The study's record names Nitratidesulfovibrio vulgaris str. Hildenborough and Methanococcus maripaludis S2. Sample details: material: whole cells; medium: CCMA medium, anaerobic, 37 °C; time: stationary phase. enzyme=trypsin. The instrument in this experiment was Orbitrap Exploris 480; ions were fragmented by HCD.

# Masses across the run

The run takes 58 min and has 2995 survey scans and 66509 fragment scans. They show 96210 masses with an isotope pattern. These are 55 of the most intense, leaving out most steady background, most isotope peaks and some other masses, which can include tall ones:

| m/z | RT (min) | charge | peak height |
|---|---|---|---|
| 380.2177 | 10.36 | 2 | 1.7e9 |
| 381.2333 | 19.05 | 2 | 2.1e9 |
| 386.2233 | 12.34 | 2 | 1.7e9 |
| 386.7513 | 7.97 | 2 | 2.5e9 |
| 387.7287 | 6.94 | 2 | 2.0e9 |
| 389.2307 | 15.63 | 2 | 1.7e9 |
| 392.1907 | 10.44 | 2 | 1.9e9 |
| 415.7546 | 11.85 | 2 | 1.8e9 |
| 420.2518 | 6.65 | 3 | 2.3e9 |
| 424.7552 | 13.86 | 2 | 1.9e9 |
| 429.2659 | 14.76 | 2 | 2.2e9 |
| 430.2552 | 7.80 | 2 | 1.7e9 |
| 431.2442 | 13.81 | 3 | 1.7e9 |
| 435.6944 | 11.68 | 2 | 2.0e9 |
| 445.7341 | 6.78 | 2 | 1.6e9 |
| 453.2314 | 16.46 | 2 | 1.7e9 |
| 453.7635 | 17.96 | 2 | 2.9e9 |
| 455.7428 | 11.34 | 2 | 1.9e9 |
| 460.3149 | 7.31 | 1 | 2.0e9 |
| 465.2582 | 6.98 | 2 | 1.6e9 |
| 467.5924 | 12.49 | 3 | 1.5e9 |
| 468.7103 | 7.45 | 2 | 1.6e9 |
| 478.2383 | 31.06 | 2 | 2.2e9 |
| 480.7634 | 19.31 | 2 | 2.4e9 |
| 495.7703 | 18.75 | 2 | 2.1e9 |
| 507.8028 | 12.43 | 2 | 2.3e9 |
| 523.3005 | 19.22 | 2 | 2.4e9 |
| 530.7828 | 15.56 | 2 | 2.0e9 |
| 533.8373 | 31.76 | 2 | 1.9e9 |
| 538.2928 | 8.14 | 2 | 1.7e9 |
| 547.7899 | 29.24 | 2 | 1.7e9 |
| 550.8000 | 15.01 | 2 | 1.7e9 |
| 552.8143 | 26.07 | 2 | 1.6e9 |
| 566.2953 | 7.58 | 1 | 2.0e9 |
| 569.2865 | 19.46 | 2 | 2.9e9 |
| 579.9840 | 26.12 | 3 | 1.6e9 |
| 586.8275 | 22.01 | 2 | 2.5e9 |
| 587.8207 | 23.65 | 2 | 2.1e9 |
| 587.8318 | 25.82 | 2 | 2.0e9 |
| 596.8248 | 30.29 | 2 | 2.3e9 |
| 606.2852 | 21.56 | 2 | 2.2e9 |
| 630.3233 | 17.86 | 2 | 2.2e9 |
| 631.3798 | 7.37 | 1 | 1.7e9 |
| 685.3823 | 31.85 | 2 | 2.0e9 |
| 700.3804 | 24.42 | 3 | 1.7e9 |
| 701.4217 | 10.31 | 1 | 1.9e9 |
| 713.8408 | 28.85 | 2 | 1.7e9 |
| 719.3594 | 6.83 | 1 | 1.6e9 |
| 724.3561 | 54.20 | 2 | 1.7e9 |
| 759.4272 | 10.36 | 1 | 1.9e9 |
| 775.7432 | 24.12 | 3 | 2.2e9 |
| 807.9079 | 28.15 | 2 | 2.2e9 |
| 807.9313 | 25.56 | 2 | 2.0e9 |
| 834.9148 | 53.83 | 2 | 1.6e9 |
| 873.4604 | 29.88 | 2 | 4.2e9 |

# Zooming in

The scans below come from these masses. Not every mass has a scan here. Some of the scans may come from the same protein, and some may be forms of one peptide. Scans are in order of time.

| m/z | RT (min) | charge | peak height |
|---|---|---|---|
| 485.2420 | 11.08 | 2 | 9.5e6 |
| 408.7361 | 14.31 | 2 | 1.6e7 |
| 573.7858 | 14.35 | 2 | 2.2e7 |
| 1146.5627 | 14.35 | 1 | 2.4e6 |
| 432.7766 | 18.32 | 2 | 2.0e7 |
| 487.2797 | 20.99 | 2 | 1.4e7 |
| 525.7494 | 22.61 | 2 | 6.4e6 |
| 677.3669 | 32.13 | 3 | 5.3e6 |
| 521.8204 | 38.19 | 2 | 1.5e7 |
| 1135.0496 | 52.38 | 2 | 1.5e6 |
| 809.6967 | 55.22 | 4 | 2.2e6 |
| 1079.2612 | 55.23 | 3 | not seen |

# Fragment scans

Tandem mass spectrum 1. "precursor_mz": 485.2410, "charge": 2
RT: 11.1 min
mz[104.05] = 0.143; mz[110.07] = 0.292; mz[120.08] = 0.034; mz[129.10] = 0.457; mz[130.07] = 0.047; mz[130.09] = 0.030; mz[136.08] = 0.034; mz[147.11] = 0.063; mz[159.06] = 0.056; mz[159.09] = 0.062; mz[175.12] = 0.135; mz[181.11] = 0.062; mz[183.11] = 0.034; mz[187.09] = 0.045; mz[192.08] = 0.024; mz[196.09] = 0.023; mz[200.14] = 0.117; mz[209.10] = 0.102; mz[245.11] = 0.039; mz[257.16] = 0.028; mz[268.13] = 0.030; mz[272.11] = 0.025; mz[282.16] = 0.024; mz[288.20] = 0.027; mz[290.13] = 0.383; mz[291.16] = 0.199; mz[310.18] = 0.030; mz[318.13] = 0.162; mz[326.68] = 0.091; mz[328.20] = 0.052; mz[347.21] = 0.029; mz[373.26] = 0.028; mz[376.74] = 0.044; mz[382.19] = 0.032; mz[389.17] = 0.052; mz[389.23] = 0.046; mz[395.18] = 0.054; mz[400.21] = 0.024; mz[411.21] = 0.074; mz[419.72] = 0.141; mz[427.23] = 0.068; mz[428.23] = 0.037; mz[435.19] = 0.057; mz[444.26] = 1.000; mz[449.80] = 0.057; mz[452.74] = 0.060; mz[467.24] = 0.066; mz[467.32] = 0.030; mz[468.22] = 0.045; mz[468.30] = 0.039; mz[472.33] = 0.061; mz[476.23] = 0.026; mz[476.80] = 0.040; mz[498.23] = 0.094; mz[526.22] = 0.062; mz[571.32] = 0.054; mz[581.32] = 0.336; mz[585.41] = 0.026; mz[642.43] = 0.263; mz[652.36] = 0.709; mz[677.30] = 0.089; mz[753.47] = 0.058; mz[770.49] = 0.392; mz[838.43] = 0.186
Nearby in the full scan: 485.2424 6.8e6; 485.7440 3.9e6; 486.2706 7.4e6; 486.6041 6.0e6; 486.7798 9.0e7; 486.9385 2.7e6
Proposed peptides:
  MWAHPATR [0.99]
Protein: Coenzyme A biosynthesis bifunctional protein CoaBC (coaBC, Q725S1, Nitratidesulfovibrio vulgaris)
Fragment ions:
175.12 y(1)+
347.21 y(3)+
444.26 y(4)+
581.32 y(5)+
291.16 y(5)++
652.36 y(6)+
326.68 y(6)++
838.43 y(7)+
419.72 y(7)++
318.13 b(2)+
389.17 b(3)+
526.22 b(4)+
427.23 y(4)-NH3+
282.16 y(5)-H2O++
411.21 y(7)-NH3++
290.13 a(2)+
498.23 a(4)+
181.11 internal AH-CO
209.10 internal AH
395.18 internal WAH
104.05 imm. M
110.07 imm. H
159.09 imm. W
Further peaks fit a co-eluting peptide: AKQGIVVVR (2+, m/z 485.32): b(2)+ 200.14, b(3)+ 328.20, y(3)+ 373.26, y(4)+ 472.33, y(5)+ 585.41, y(6)+ 642.43, y(7)+ 770.49

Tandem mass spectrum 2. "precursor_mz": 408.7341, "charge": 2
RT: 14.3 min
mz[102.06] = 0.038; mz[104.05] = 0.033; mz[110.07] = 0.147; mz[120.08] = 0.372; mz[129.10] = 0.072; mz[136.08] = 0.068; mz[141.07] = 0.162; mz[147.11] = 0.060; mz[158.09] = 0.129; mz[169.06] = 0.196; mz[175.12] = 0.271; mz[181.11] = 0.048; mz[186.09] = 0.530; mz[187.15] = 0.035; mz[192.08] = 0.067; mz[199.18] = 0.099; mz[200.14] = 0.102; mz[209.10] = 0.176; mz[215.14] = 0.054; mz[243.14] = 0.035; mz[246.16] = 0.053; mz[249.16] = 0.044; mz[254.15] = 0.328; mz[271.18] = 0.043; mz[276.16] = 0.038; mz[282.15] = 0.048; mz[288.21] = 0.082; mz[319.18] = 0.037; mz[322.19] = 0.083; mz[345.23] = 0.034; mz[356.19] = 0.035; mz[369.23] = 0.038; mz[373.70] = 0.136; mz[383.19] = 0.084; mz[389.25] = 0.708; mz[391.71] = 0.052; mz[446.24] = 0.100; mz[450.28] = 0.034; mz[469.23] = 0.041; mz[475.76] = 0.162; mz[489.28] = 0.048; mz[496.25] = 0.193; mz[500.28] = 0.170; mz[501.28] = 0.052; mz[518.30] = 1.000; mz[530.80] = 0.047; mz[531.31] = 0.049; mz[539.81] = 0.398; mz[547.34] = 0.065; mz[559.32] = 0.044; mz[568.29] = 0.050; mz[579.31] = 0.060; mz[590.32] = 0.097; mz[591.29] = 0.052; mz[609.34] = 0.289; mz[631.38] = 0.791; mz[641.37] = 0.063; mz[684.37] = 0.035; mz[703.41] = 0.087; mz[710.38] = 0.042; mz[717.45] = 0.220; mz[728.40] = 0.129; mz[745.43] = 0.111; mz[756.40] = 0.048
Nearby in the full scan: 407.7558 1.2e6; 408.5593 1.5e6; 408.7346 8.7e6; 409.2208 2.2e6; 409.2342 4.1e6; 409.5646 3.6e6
Proposed peptides:
  ANIETLR [0.99]
Protein: Coenzyme A biosynthesis bifunctional protein CoaBC (coaBC, Q725S1, Nitratidesulfovibrio vulgaris)
Fragment ions:
175.12 y(1)+
288.21 y(2)+
389.25 y(3)+
518.30 y(4)+
631.38 y(5)+
745.43 y(6)+
186.09 b(2)+
500.28 y(4)-H2O+
728.40 y(6)-NH3+
169.06 b(2)-NH3+
282.15 b(3)-NH3+
158.09 a(2)+
271.18 a(3)+
187.15 internal TL-CO
215.14 internal TL
243.14 internal IE
102.06 imm. E
Further peaks fit a co-eluting peptide: ALHM[Oxidation]VPLAEAR (3+, m/z 408.56): y(2)+ 246.16, b(3)+ 322.19, y(4)+ 446.24, b(4)+ 469.23, y(5)+ 559.32, b(5)+ 568.29

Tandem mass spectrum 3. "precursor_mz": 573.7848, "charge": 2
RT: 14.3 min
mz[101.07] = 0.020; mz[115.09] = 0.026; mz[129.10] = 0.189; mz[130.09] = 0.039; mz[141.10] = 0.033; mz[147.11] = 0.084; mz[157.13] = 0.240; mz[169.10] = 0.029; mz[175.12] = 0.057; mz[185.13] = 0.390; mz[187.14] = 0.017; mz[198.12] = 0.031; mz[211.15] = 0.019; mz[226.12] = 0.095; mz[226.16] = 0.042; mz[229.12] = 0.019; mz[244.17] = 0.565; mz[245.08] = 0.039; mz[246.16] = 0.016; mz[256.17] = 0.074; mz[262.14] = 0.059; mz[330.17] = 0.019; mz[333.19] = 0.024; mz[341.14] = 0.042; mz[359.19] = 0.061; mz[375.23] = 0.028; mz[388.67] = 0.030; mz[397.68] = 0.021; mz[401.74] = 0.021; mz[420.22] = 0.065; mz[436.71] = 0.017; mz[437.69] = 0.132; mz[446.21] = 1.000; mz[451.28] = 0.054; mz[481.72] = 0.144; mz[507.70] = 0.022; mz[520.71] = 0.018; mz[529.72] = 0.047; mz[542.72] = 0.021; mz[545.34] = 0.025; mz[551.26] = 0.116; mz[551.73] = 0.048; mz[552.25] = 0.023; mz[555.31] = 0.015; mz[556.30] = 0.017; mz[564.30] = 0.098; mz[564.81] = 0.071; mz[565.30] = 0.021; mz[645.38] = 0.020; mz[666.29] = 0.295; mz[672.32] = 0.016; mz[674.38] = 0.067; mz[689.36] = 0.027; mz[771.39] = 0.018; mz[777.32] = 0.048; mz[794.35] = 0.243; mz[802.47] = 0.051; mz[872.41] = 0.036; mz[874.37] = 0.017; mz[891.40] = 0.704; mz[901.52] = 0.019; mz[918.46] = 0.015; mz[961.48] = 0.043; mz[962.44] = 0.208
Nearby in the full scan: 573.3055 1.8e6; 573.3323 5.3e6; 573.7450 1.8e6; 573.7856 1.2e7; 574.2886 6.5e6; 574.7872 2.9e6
Proposed peptides:
  ALAPQDMSGTR [0.99]
Protein: Coenzyme A biosynthesis bifunctional protein CoaBC (coaBC, Q725S1, Nitratidesulfovibrio vulgaris)
Fragment ions:
175.12 y(1)+
333.19 y(3)+
420.22 y(4)+
551.26 y(5)+
666.29 y(6)+
794.35 y(7)+
397.68 y(7)++
891.40 y(8)+
446.21 y(8)++
962.44 y(9)+
481.72 y(9)++
185.13 b(2)+
256.17 b(3)+
777.32 y(7)-NH3+
388.67 y(7)-H2O++
874.37 y(8)-NH3+
437.69 y(8)-NH3++
157.13 a(2)+
141.10 internal AP-CO
169.10 internal AP
198.12 internal PQ-CO
226.12 internal PQ
101.07 imm. Q

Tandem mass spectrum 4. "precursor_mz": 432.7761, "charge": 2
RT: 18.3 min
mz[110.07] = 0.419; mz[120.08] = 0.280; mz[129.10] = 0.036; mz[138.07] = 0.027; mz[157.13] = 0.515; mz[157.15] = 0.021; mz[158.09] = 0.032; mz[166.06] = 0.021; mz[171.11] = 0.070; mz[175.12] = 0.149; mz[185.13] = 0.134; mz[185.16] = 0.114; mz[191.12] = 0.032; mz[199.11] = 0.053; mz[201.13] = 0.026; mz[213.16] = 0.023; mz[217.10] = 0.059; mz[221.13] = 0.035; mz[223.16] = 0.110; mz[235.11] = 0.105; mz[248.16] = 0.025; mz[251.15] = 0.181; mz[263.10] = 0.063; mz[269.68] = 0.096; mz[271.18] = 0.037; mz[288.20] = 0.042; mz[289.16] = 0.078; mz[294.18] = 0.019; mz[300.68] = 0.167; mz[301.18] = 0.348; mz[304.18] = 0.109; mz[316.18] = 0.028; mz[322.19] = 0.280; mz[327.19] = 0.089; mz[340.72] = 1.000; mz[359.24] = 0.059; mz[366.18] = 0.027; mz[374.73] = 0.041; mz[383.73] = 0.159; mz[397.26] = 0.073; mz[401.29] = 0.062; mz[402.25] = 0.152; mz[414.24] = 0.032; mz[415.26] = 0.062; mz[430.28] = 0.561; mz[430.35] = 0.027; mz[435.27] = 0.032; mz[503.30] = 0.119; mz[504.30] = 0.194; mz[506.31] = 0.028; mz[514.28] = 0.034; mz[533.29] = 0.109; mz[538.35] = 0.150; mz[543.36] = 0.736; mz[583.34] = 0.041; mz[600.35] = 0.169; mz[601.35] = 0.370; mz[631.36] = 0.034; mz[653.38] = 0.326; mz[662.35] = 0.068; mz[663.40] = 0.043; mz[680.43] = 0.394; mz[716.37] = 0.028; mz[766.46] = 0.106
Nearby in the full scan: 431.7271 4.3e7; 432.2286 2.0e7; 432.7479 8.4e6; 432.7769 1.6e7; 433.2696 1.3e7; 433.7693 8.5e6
Proposed peptides:
  AIHLAALR [0.99]
Protein: Coenzyme A biosynthesis bifunctional protein CoaBC (coaBC, Q725S1, Nitratidesulfovibrio vulgaris)
Fragment ions:
175.12 y(1)+
288.20 y(2)+
359.24 y(3)+
430.28 y(4)+
543.36 y(5)+
680.43 y(6)+
340.72 y(6)++
397.26 y(7)++
185.13 b(2)+
322.19 b(3)+
435.27 b(4)+
506.31 b(5)+
158.09 y(1)-NH3+
271.18 y(2)-NH3+
663.40 y(6)-NH3+
304.18 b(3)-H2O+
157.13 a(2)+
223.16 internal IH-CO
251.15 internal IH
110.07 imm. H
Further peaks fit a co-eluting peptide: FDPTLGGR (2+, m/z 431.73): b(2)+ 263.10, y(3)+ 289.16, y(4)+ 402.25, y(5)+ 503.30, y(6)+ 600.35

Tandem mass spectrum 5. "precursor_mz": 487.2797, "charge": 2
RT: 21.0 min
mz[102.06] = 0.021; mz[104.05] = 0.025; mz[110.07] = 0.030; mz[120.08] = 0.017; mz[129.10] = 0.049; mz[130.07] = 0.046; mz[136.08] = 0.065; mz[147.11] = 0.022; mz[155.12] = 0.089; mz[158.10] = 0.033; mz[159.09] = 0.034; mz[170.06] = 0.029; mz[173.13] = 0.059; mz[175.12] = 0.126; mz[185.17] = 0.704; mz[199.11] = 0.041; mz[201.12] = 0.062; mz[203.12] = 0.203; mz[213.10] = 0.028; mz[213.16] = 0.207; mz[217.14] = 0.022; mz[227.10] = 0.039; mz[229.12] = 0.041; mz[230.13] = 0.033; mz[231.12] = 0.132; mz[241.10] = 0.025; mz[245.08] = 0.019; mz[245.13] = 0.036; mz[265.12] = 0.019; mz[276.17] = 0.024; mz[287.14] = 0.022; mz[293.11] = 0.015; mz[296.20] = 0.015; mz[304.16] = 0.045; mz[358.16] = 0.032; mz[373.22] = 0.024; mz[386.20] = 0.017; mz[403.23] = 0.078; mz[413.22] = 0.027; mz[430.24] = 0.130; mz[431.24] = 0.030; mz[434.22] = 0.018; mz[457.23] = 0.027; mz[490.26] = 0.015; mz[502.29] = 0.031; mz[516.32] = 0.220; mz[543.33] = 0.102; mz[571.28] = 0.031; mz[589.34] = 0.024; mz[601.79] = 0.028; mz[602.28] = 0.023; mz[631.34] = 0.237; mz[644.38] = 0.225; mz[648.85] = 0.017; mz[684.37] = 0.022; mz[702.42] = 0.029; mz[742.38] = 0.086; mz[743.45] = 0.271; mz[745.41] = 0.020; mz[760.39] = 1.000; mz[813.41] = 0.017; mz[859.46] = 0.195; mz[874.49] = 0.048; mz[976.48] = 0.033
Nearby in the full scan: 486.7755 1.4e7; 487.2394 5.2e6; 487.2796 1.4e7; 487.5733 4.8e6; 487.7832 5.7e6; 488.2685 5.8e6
Proposed peptides:
  VMVTLGPTR [0.99]
Protein: Coenzyme A biosynthesis bifunctional protein CoaBC (coaBC, Q725S1, Nitratidesulfovibrio vulgaris)
Fragment ions:
175.12 y(1)+
276.17 y(2)+
373.22 y(3)+
430.24 y(4)+
543.33 y(5)+
644.38 y(6)+
743.45 y(7)+
874.49 y(8)+
231.12 b(2)+
431.24 b(4)+
213.10 b(2)-H2O+
413.22 b(4)-H2O+
203.12 a(2)+
104.05 imm. M
Further peaks fit a co-eluting peptide: LVEDLVER (2+, m/z 486.77): b(2)+ 213.16, y(2)+ 304.16, y(3)+ 403.23, b(4)+ 457.23, y(4)+ 516.32, y(5)+ 631.34, y(6)+ 760.39, y(7)+ 859.46

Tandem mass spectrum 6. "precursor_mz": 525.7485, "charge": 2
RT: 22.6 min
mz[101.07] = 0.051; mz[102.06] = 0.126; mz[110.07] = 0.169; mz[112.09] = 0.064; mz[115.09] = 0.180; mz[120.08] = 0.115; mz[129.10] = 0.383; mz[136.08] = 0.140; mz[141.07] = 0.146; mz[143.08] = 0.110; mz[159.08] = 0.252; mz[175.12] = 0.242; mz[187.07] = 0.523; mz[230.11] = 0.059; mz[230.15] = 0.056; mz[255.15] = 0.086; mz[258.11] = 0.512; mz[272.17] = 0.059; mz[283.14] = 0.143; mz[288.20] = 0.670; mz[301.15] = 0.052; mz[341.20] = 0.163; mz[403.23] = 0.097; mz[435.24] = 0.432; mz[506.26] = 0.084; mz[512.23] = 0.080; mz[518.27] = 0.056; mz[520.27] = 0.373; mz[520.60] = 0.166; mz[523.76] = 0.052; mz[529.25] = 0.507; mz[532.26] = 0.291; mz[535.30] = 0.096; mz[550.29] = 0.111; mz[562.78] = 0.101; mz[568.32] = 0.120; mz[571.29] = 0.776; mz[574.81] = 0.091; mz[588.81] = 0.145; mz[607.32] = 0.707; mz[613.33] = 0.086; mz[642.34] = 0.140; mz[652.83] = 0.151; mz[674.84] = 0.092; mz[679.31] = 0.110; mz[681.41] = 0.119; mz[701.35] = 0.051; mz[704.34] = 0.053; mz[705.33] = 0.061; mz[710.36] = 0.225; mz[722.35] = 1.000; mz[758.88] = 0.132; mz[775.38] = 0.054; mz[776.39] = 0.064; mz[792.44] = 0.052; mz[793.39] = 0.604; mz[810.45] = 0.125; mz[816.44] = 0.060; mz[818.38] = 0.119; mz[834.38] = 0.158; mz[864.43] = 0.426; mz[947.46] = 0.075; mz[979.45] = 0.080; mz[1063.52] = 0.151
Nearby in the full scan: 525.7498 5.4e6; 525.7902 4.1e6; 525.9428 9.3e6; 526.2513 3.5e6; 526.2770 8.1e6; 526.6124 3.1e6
Proposed peptides:
  ADAADGFDIR [0.99]
Protein: Coenzyme A biosynthesis bifunctional protein CoaBC (coaBC, Q725S1, Nitratidesulfovibrio vulgaris)
Fragment ions:
175.12 y(1)+
288.20 y(2)+
403.23 y(3)+
607.32 y(5)+
722.35 y(6)+
793.39 y(7)+
864.43 y(8)+
979.45 y(9)+
187.07 b(2)+
258.11 b(3)+
704.34 y(6)-H2O+
775.38 y(7)-H2O+
159.08 a(2)+
230.11 a(3)+
115.09 internal AA-CO
143.08 internal AA
112.09 imm. R-NH3
120.08 imm. F
Further peaks fit a co-eluting peptide: TKQGRYEAEIIELNIHGK (4+, m/z 525.54): b(2)+ 230.15, y(3)+ 341.20, y(5)+ 568.32, y(6)+ 681.41, y(7)+ 810.45, b(9)+ 1063.52

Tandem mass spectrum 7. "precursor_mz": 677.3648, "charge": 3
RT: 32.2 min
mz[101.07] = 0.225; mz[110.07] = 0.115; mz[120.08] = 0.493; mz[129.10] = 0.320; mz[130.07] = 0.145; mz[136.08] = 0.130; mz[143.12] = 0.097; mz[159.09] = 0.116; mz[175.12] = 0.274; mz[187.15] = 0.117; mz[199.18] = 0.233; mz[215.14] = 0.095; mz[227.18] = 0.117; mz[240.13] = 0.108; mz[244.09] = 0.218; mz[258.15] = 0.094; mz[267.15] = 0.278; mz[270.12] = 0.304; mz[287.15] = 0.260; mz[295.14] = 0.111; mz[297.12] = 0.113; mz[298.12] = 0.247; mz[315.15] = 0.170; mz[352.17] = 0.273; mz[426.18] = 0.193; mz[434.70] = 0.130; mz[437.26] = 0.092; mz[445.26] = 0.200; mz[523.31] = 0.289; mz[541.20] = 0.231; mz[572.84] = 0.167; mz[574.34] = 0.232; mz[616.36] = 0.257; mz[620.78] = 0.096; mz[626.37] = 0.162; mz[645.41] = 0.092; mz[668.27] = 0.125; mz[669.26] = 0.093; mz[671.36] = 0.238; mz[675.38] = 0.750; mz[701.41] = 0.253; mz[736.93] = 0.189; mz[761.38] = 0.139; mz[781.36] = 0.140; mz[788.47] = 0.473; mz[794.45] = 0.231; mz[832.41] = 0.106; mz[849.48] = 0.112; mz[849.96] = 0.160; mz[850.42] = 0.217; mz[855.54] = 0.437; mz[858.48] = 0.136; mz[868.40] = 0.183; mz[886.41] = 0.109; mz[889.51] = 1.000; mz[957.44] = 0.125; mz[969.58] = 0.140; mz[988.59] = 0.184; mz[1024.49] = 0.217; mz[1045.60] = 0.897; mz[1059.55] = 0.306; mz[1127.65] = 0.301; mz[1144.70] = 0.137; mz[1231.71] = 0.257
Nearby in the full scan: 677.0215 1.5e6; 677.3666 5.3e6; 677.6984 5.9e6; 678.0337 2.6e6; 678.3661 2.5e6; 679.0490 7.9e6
Proposed peptides:
  QWQDAGLSVGVTLTEAAKR [0.99]
Protein: Coenzyme A biosynthesis bifunctional protein CoaBC (coaBC, Q725S1, Nitratidesulfovibrio vulgaris)
Fragment ions:
175.12 y(1)+
574.34 y(5)+
675.38 y(6)+
788.47 y(7)+
889.51 y(8)+
445.26 y(8)++
988.59 y(9)+
1045.60 y(10)+
523.31 y(10)++
572.84 y(11)++
1231.71 y(12)+
616.36 y(12)++
701.41 y(14)++
736.93 y(15)++
794.45 y(16)++
858.48 y(17)++
315.15 b(2)+
886.41 b(8)+
1127.65 y(11)-NH3+
849.48 y(17)-H2O++
849.96 y(17)-NH3++
298.12 b(2)-NH3+
426.18 b(3)-NH3+
541.20 b(4)-NH3+
668.27 b(6)-H2O+
669.26 b(6)-NH3+
781.36 b(7)-H2O+
868.40 b(8)-H2O+
1024.49 b(10)-H2O+
101.07 a(1)+
287.15 a(2)+
671.36 parent-H2O+++
187.15 internal TL-CO
215.14 internal TL
240.13 internal GLS-H2O
244.09 internal QD
258.15 internal GLS
159.09 imm. W

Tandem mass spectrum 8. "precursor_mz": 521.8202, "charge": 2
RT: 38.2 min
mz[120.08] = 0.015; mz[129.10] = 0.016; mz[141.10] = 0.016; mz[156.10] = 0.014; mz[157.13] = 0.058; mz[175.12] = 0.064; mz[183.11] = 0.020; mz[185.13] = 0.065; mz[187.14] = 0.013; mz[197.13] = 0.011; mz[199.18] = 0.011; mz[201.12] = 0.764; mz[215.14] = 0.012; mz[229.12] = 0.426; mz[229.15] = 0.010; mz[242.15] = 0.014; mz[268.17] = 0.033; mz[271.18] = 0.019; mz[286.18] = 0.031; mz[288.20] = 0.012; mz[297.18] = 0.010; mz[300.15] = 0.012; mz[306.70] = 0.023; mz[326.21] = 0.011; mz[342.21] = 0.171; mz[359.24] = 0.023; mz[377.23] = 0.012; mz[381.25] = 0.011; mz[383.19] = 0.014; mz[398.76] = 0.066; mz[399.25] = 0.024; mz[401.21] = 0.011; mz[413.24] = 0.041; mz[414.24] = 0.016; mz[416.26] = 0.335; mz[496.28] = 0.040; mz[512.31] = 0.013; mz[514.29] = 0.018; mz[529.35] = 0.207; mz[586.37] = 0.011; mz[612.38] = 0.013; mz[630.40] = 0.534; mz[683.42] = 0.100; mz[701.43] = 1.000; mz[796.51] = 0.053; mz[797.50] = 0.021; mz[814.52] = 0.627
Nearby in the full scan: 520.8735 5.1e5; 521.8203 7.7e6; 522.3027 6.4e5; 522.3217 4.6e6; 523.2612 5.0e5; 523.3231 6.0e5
Proposed peptides:
  DIIATLGALR [0.99]
Protein: Coenzyme A biosynthesis bifunctional protein CoaBC (coaBC, Q725S1, Nitratidesulfovibrio vulgaris)
Fragment ions:
175.12 y(1)+
288.20 y(2)+
359.24 y(3)+
416.26 y(4)+
529.35 y(5)+
630.40 y(6)+
701.43 y(7)+
814.52 y(8)+
229.12 b(2)+
342.21 b(3)+
413.24 b(4)+
514.29 b(5)+
271.18 y(2)-NH3+
612.38 y(6)-H2O+
306.70 y(6)-H2O++
683.42 y(7)-H2O+
796.51 y(8)-H2O+
398.76 y(8)-H2O++
399.25 y(8)-NH3++
496.28 b(5)-H2O+
201.12 a(2)+
157.13 internal IA-CO
185.13 internal IA
187.14 internal TL-CO
197.13 internal TL-H2O
215.14 internal TL
242.15 internal LGA
268.17 internal IAT-H2O
286.18 internal IAT

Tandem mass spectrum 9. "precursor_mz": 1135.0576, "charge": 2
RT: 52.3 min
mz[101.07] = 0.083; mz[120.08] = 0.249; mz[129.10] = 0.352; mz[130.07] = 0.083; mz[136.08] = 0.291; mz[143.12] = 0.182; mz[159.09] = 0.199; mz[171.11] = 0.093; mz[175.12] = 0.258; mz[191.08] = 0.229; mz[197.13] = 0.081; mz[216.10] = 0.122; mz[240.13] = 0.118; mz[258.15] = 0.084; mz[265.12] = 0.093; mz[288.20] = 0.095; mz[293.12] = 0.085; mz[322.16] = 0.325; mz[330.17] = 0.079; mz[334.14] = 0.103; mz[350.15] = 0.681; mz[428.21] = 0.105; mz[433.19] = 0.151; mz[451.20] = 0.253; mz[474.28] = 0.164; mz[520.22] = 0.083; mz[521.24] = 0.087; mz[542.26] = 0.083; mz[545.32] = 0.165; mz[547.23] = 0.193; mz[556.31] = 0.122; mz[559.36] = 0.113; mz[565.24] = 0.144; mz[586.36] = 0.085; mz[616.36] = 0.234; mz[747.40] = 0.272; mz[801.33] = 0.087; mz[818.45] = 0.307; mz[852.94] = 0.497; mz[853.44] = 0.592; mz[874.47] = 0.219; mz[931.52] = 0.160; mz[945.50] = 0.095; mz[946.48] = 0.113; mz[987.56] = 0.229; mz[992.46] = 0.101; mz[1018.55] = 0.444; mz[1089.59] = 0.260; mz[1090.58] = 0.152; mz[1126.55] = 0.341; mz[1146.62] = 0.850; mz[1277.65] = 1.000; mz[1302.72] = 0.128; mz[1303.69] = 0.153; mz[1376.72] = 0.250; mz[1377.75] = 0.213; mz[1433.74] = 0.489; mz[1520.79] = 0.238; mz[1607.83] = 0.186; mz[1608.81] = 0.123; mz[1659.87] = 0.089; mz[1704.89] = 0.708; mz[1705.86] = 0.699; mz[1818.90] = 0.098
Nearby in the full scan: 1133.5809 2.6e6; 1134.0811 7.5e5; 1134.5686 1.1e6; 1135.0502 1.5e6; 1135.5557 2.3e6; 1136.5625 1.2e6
Proposed peptides:
  YWTNPSSGVMGASLAMAAWLR [0.99]
Protein: Coenzyme A biosynthesis bifunctional protein CoaBC (coaBC, Q725S1, Nitratidesulfovibrio vulgaris)
Fragment ions:
175.12 y(1)+
288.20 y(2)+
474.28 y(3)+
545.32 y(4)+
616.36 y(5)+
747.40 y(6)+
818.45 y(7)+
931.52 y(8)+
1018.55 y(9)+
1089.59 y(10)+
1146.62 y(11)+
1277.65 y(12)+
1376.72 y(13)+
1433.74 y(14)+
1520.79 y(15)+
1607.83 y(16)+
1704.89 y(17)+
852.94 y(17)++
1818.90 y(18)+
350.15 b(2)+
451.20 b(3)+
565.24 b(4)+
992.46 b(9)+
433.19 b(3)-H2O+
547.23 b(4)-H2O+
322.16 a(2)+
1126.55 parent-NH3++
216.10 internal TN
428.21 internal PSSGV
136.08 imm. Y
159.09 imm. W
853.44 y(17)++ 13C

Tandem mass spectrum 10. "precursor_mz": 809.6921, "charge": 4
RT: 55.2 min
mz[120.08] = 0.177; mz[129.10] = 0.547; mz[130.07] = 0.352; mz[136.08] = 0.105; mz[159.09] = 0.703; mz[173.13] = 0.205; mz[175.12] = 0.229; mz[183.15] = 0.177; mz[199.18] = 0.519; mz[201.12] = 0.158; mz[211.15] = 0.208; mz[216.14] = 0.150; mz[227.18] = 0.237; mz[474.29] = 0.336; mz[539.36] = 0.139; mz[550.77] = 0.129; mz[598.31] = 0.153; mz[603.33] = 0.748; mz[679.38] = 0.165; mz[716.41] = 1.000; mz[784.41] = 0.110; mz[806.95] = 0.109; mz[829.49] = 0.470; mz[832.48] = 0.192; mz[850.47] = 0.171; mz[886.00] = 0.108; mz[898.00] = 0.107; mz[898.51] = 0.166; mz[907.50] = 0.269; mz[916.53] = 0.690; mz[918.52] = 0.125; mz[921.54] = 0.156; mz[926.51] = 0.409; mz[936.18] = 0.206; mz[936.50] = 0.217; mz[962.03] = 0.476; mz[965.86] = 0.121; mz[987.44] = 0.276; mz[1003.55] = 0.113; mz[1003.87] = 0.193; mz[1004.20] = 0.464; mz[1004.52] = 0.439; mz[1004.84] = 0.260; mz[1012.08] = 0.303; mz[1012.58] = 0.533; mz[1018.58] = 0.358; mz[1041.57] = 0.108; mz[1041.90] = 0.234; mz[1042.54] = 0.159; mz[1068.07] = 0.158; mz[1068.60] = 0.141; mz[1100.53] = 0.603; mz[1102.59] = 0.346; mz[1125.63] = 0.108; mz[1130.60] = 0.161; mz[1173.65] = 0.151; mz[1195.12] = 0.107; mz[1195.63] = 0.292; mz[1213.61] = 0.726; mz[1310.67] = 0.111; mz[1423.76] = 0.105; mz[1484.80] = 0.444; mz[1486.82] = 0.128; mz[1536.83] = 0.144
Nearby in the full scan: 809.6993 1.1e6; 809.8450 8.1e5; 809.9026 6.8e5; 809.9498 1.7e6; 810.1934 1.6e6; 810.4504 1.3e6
Proposed peptides:
  ILDATGRDEELPLLSKPDVAWSILEWLR [0.99]
Protein: Coenzyme A biosynthesis bifunctional protein CoaBC (coaBC, Q725S1, Nitratidesulfovibrio vulgaris)
Fragment ions:
175.12 y(1)+
474.29 y(3)+
603.33 y(4)+
716.41 y(5)+
829.49 y(6)+
916.53 y(7)+
1173.65 y(9)+
1484.80 y(12)+
806.95 y(13)++
850.47 y(14)++
1012.08 y(17)++
1003.87 y(26)+++
1041.57 y(27)+++
227.18 b(2)+
1100.53 b(10)+
550.77 b(10)++
1213.61 b(11)+
1310.67 b(12)+
1423.76 b(13)+
1536.83 b(14)+
898.51 y(7)-H2O+
898.00 y(15)-H2O++
598.31 b(11)-H2O++
1195.12 b(22)-H2O++
1195.63 b(22)-NH3++
199.18 a(2)+
173.13 internal LS-CO
183.15 internal LP-CO
201.12 internal LS
211.15 internal LP
216.14 internal SK
539.36 internal PLLSK
159.09 imm. W
1004.20 y(26)+++ 13C
1012.58 y(17)++ 13C
1041.90 y(27)+++ 13C

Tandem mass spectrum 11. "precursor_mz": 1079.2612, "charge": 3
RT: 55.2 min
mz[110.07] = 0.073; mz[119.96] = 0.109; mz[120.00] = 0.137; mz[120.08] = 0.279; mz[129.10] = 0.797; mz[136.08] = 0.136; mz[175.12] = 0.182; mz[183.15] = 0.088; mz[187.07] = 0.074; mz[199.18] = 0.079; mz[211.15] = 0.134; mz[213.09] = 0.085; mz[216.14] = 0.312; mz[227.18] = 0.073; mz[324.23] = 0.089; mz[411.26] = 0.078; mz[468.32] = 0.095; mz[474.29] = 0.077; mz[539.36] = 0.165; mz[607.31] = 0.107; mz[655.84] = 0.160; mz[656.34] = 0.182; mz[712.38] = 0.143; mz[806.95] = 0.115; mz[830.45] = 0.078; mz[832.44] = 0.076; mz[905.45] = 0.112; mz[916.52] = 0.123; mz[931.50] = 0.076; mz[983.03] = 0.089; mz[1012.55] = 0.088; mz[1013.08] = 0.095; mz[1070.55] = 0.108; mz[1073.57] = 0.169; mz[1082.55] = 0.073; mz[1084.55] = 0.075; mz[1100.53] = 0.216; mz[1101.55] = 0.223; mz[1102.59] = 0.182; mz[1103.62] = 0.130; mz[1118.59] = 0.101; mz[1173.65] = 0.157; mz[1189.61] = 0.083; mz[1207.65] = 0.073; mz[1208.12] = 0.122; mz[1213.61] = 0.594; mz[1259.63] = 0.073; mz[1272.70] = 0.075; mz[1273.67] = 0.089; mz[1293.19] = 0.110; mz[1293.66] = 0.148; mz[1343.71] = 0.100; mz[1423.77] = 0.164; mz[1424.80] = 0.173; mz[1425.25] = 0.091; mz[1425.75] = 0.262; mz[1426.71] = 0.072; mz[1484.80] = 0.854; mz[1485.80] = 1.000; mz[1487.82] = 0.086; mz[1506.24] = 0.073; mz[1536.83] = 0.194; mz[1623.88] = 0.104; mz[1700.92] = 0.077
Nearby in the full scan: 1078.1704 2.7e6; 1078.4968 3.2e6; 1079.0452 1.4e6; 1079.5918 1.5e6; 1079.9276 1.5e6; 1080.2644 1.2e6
Same neutral mass as scan 10, at another charge and at about the same time. The peaks in common include that scan's b(13)+, b(14)+, y(1)+, y(3)+, y(7)+, y(9)+, y(12)+ and y(13)++.
Proposed peptides:
  ILDATGRDEELPLLSKPDVAWSILEWLR [0.99]
Protein: Coenzyme A biosynthesis bifunctional protein CoaBC (coaBC, Q725S1, Nitratidesulfovibrio vulgaris)
Fragment ions:
175.12 y(1)+
474.29 y(3)+
916.52 y(7)+
1102.59 y(8)+
1173.65 y(9)+
1272.70 y(10)+
1484.80 y(12)+
806.95 y(13)++
227.18 b(2)+
1100.53 b(10)+
1213.61 b(11)+
607.31 b(11)++
655.84 b(12)++
1423.77 b(13)+
712.38 b(13)++
1536.83 b(14)+
1623.88 b(15)+
199.18 a(2)+
1073.57 parent-NH3+++
324.23 internal LPL
411.26 internal PLLS
539.36 internal PLLSK
656.34 b(12)++ 13C
1485.80 y(12)+ 13C

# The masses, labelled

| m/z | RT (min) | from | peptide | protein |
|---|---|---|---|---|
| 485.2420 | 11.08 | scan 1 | MWAHPATR | coaBC |
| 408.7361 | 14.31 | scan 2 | ANIETLR | coaBC |
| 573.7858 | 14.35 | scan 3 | ALAPQDMSGTR | coaBC |
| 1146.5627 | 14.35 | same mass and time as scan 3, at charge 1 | ALAPQDMSGTR | coaBC |
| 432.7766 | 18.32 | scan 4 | AIHLAALR | coaBC |
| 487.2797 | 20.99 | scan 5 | VMVTLGPTR | coaBC |
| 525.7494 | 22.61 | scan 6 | ADAADGFDIR | coaBC |
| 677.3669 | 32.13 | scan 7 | QWQDAGLSVGVTLTEAAKR | coaBC |
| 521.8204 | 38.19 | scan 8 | DIIATLGALR | coaBC |
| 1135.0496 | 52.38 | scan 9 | YWTNPSSGVMGASLAMAAWLR | coaBC |
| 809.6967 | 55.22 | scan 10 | ILDATGRDEELPLLSKPDVAWSILEWLR | coaBC |
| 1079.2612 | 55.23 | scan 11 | ILDATGRDEELPLLSKPDVAWSILEWLR | coaBC |

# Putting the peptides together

- Scans 1, 2, 3, 4, 5, 6, 7, 8, 9, 10 and 11: 10 peptides of Coenzyme A biosynthesis bifunctional protein CoaBC (coaBC, Q725S1, Nitratidesulfovibrio vulgaris). These scans cover residues 34-52, 134-148, 177-204, 212-232, 298-307, 313-322 and 375-402 of its 404 residues.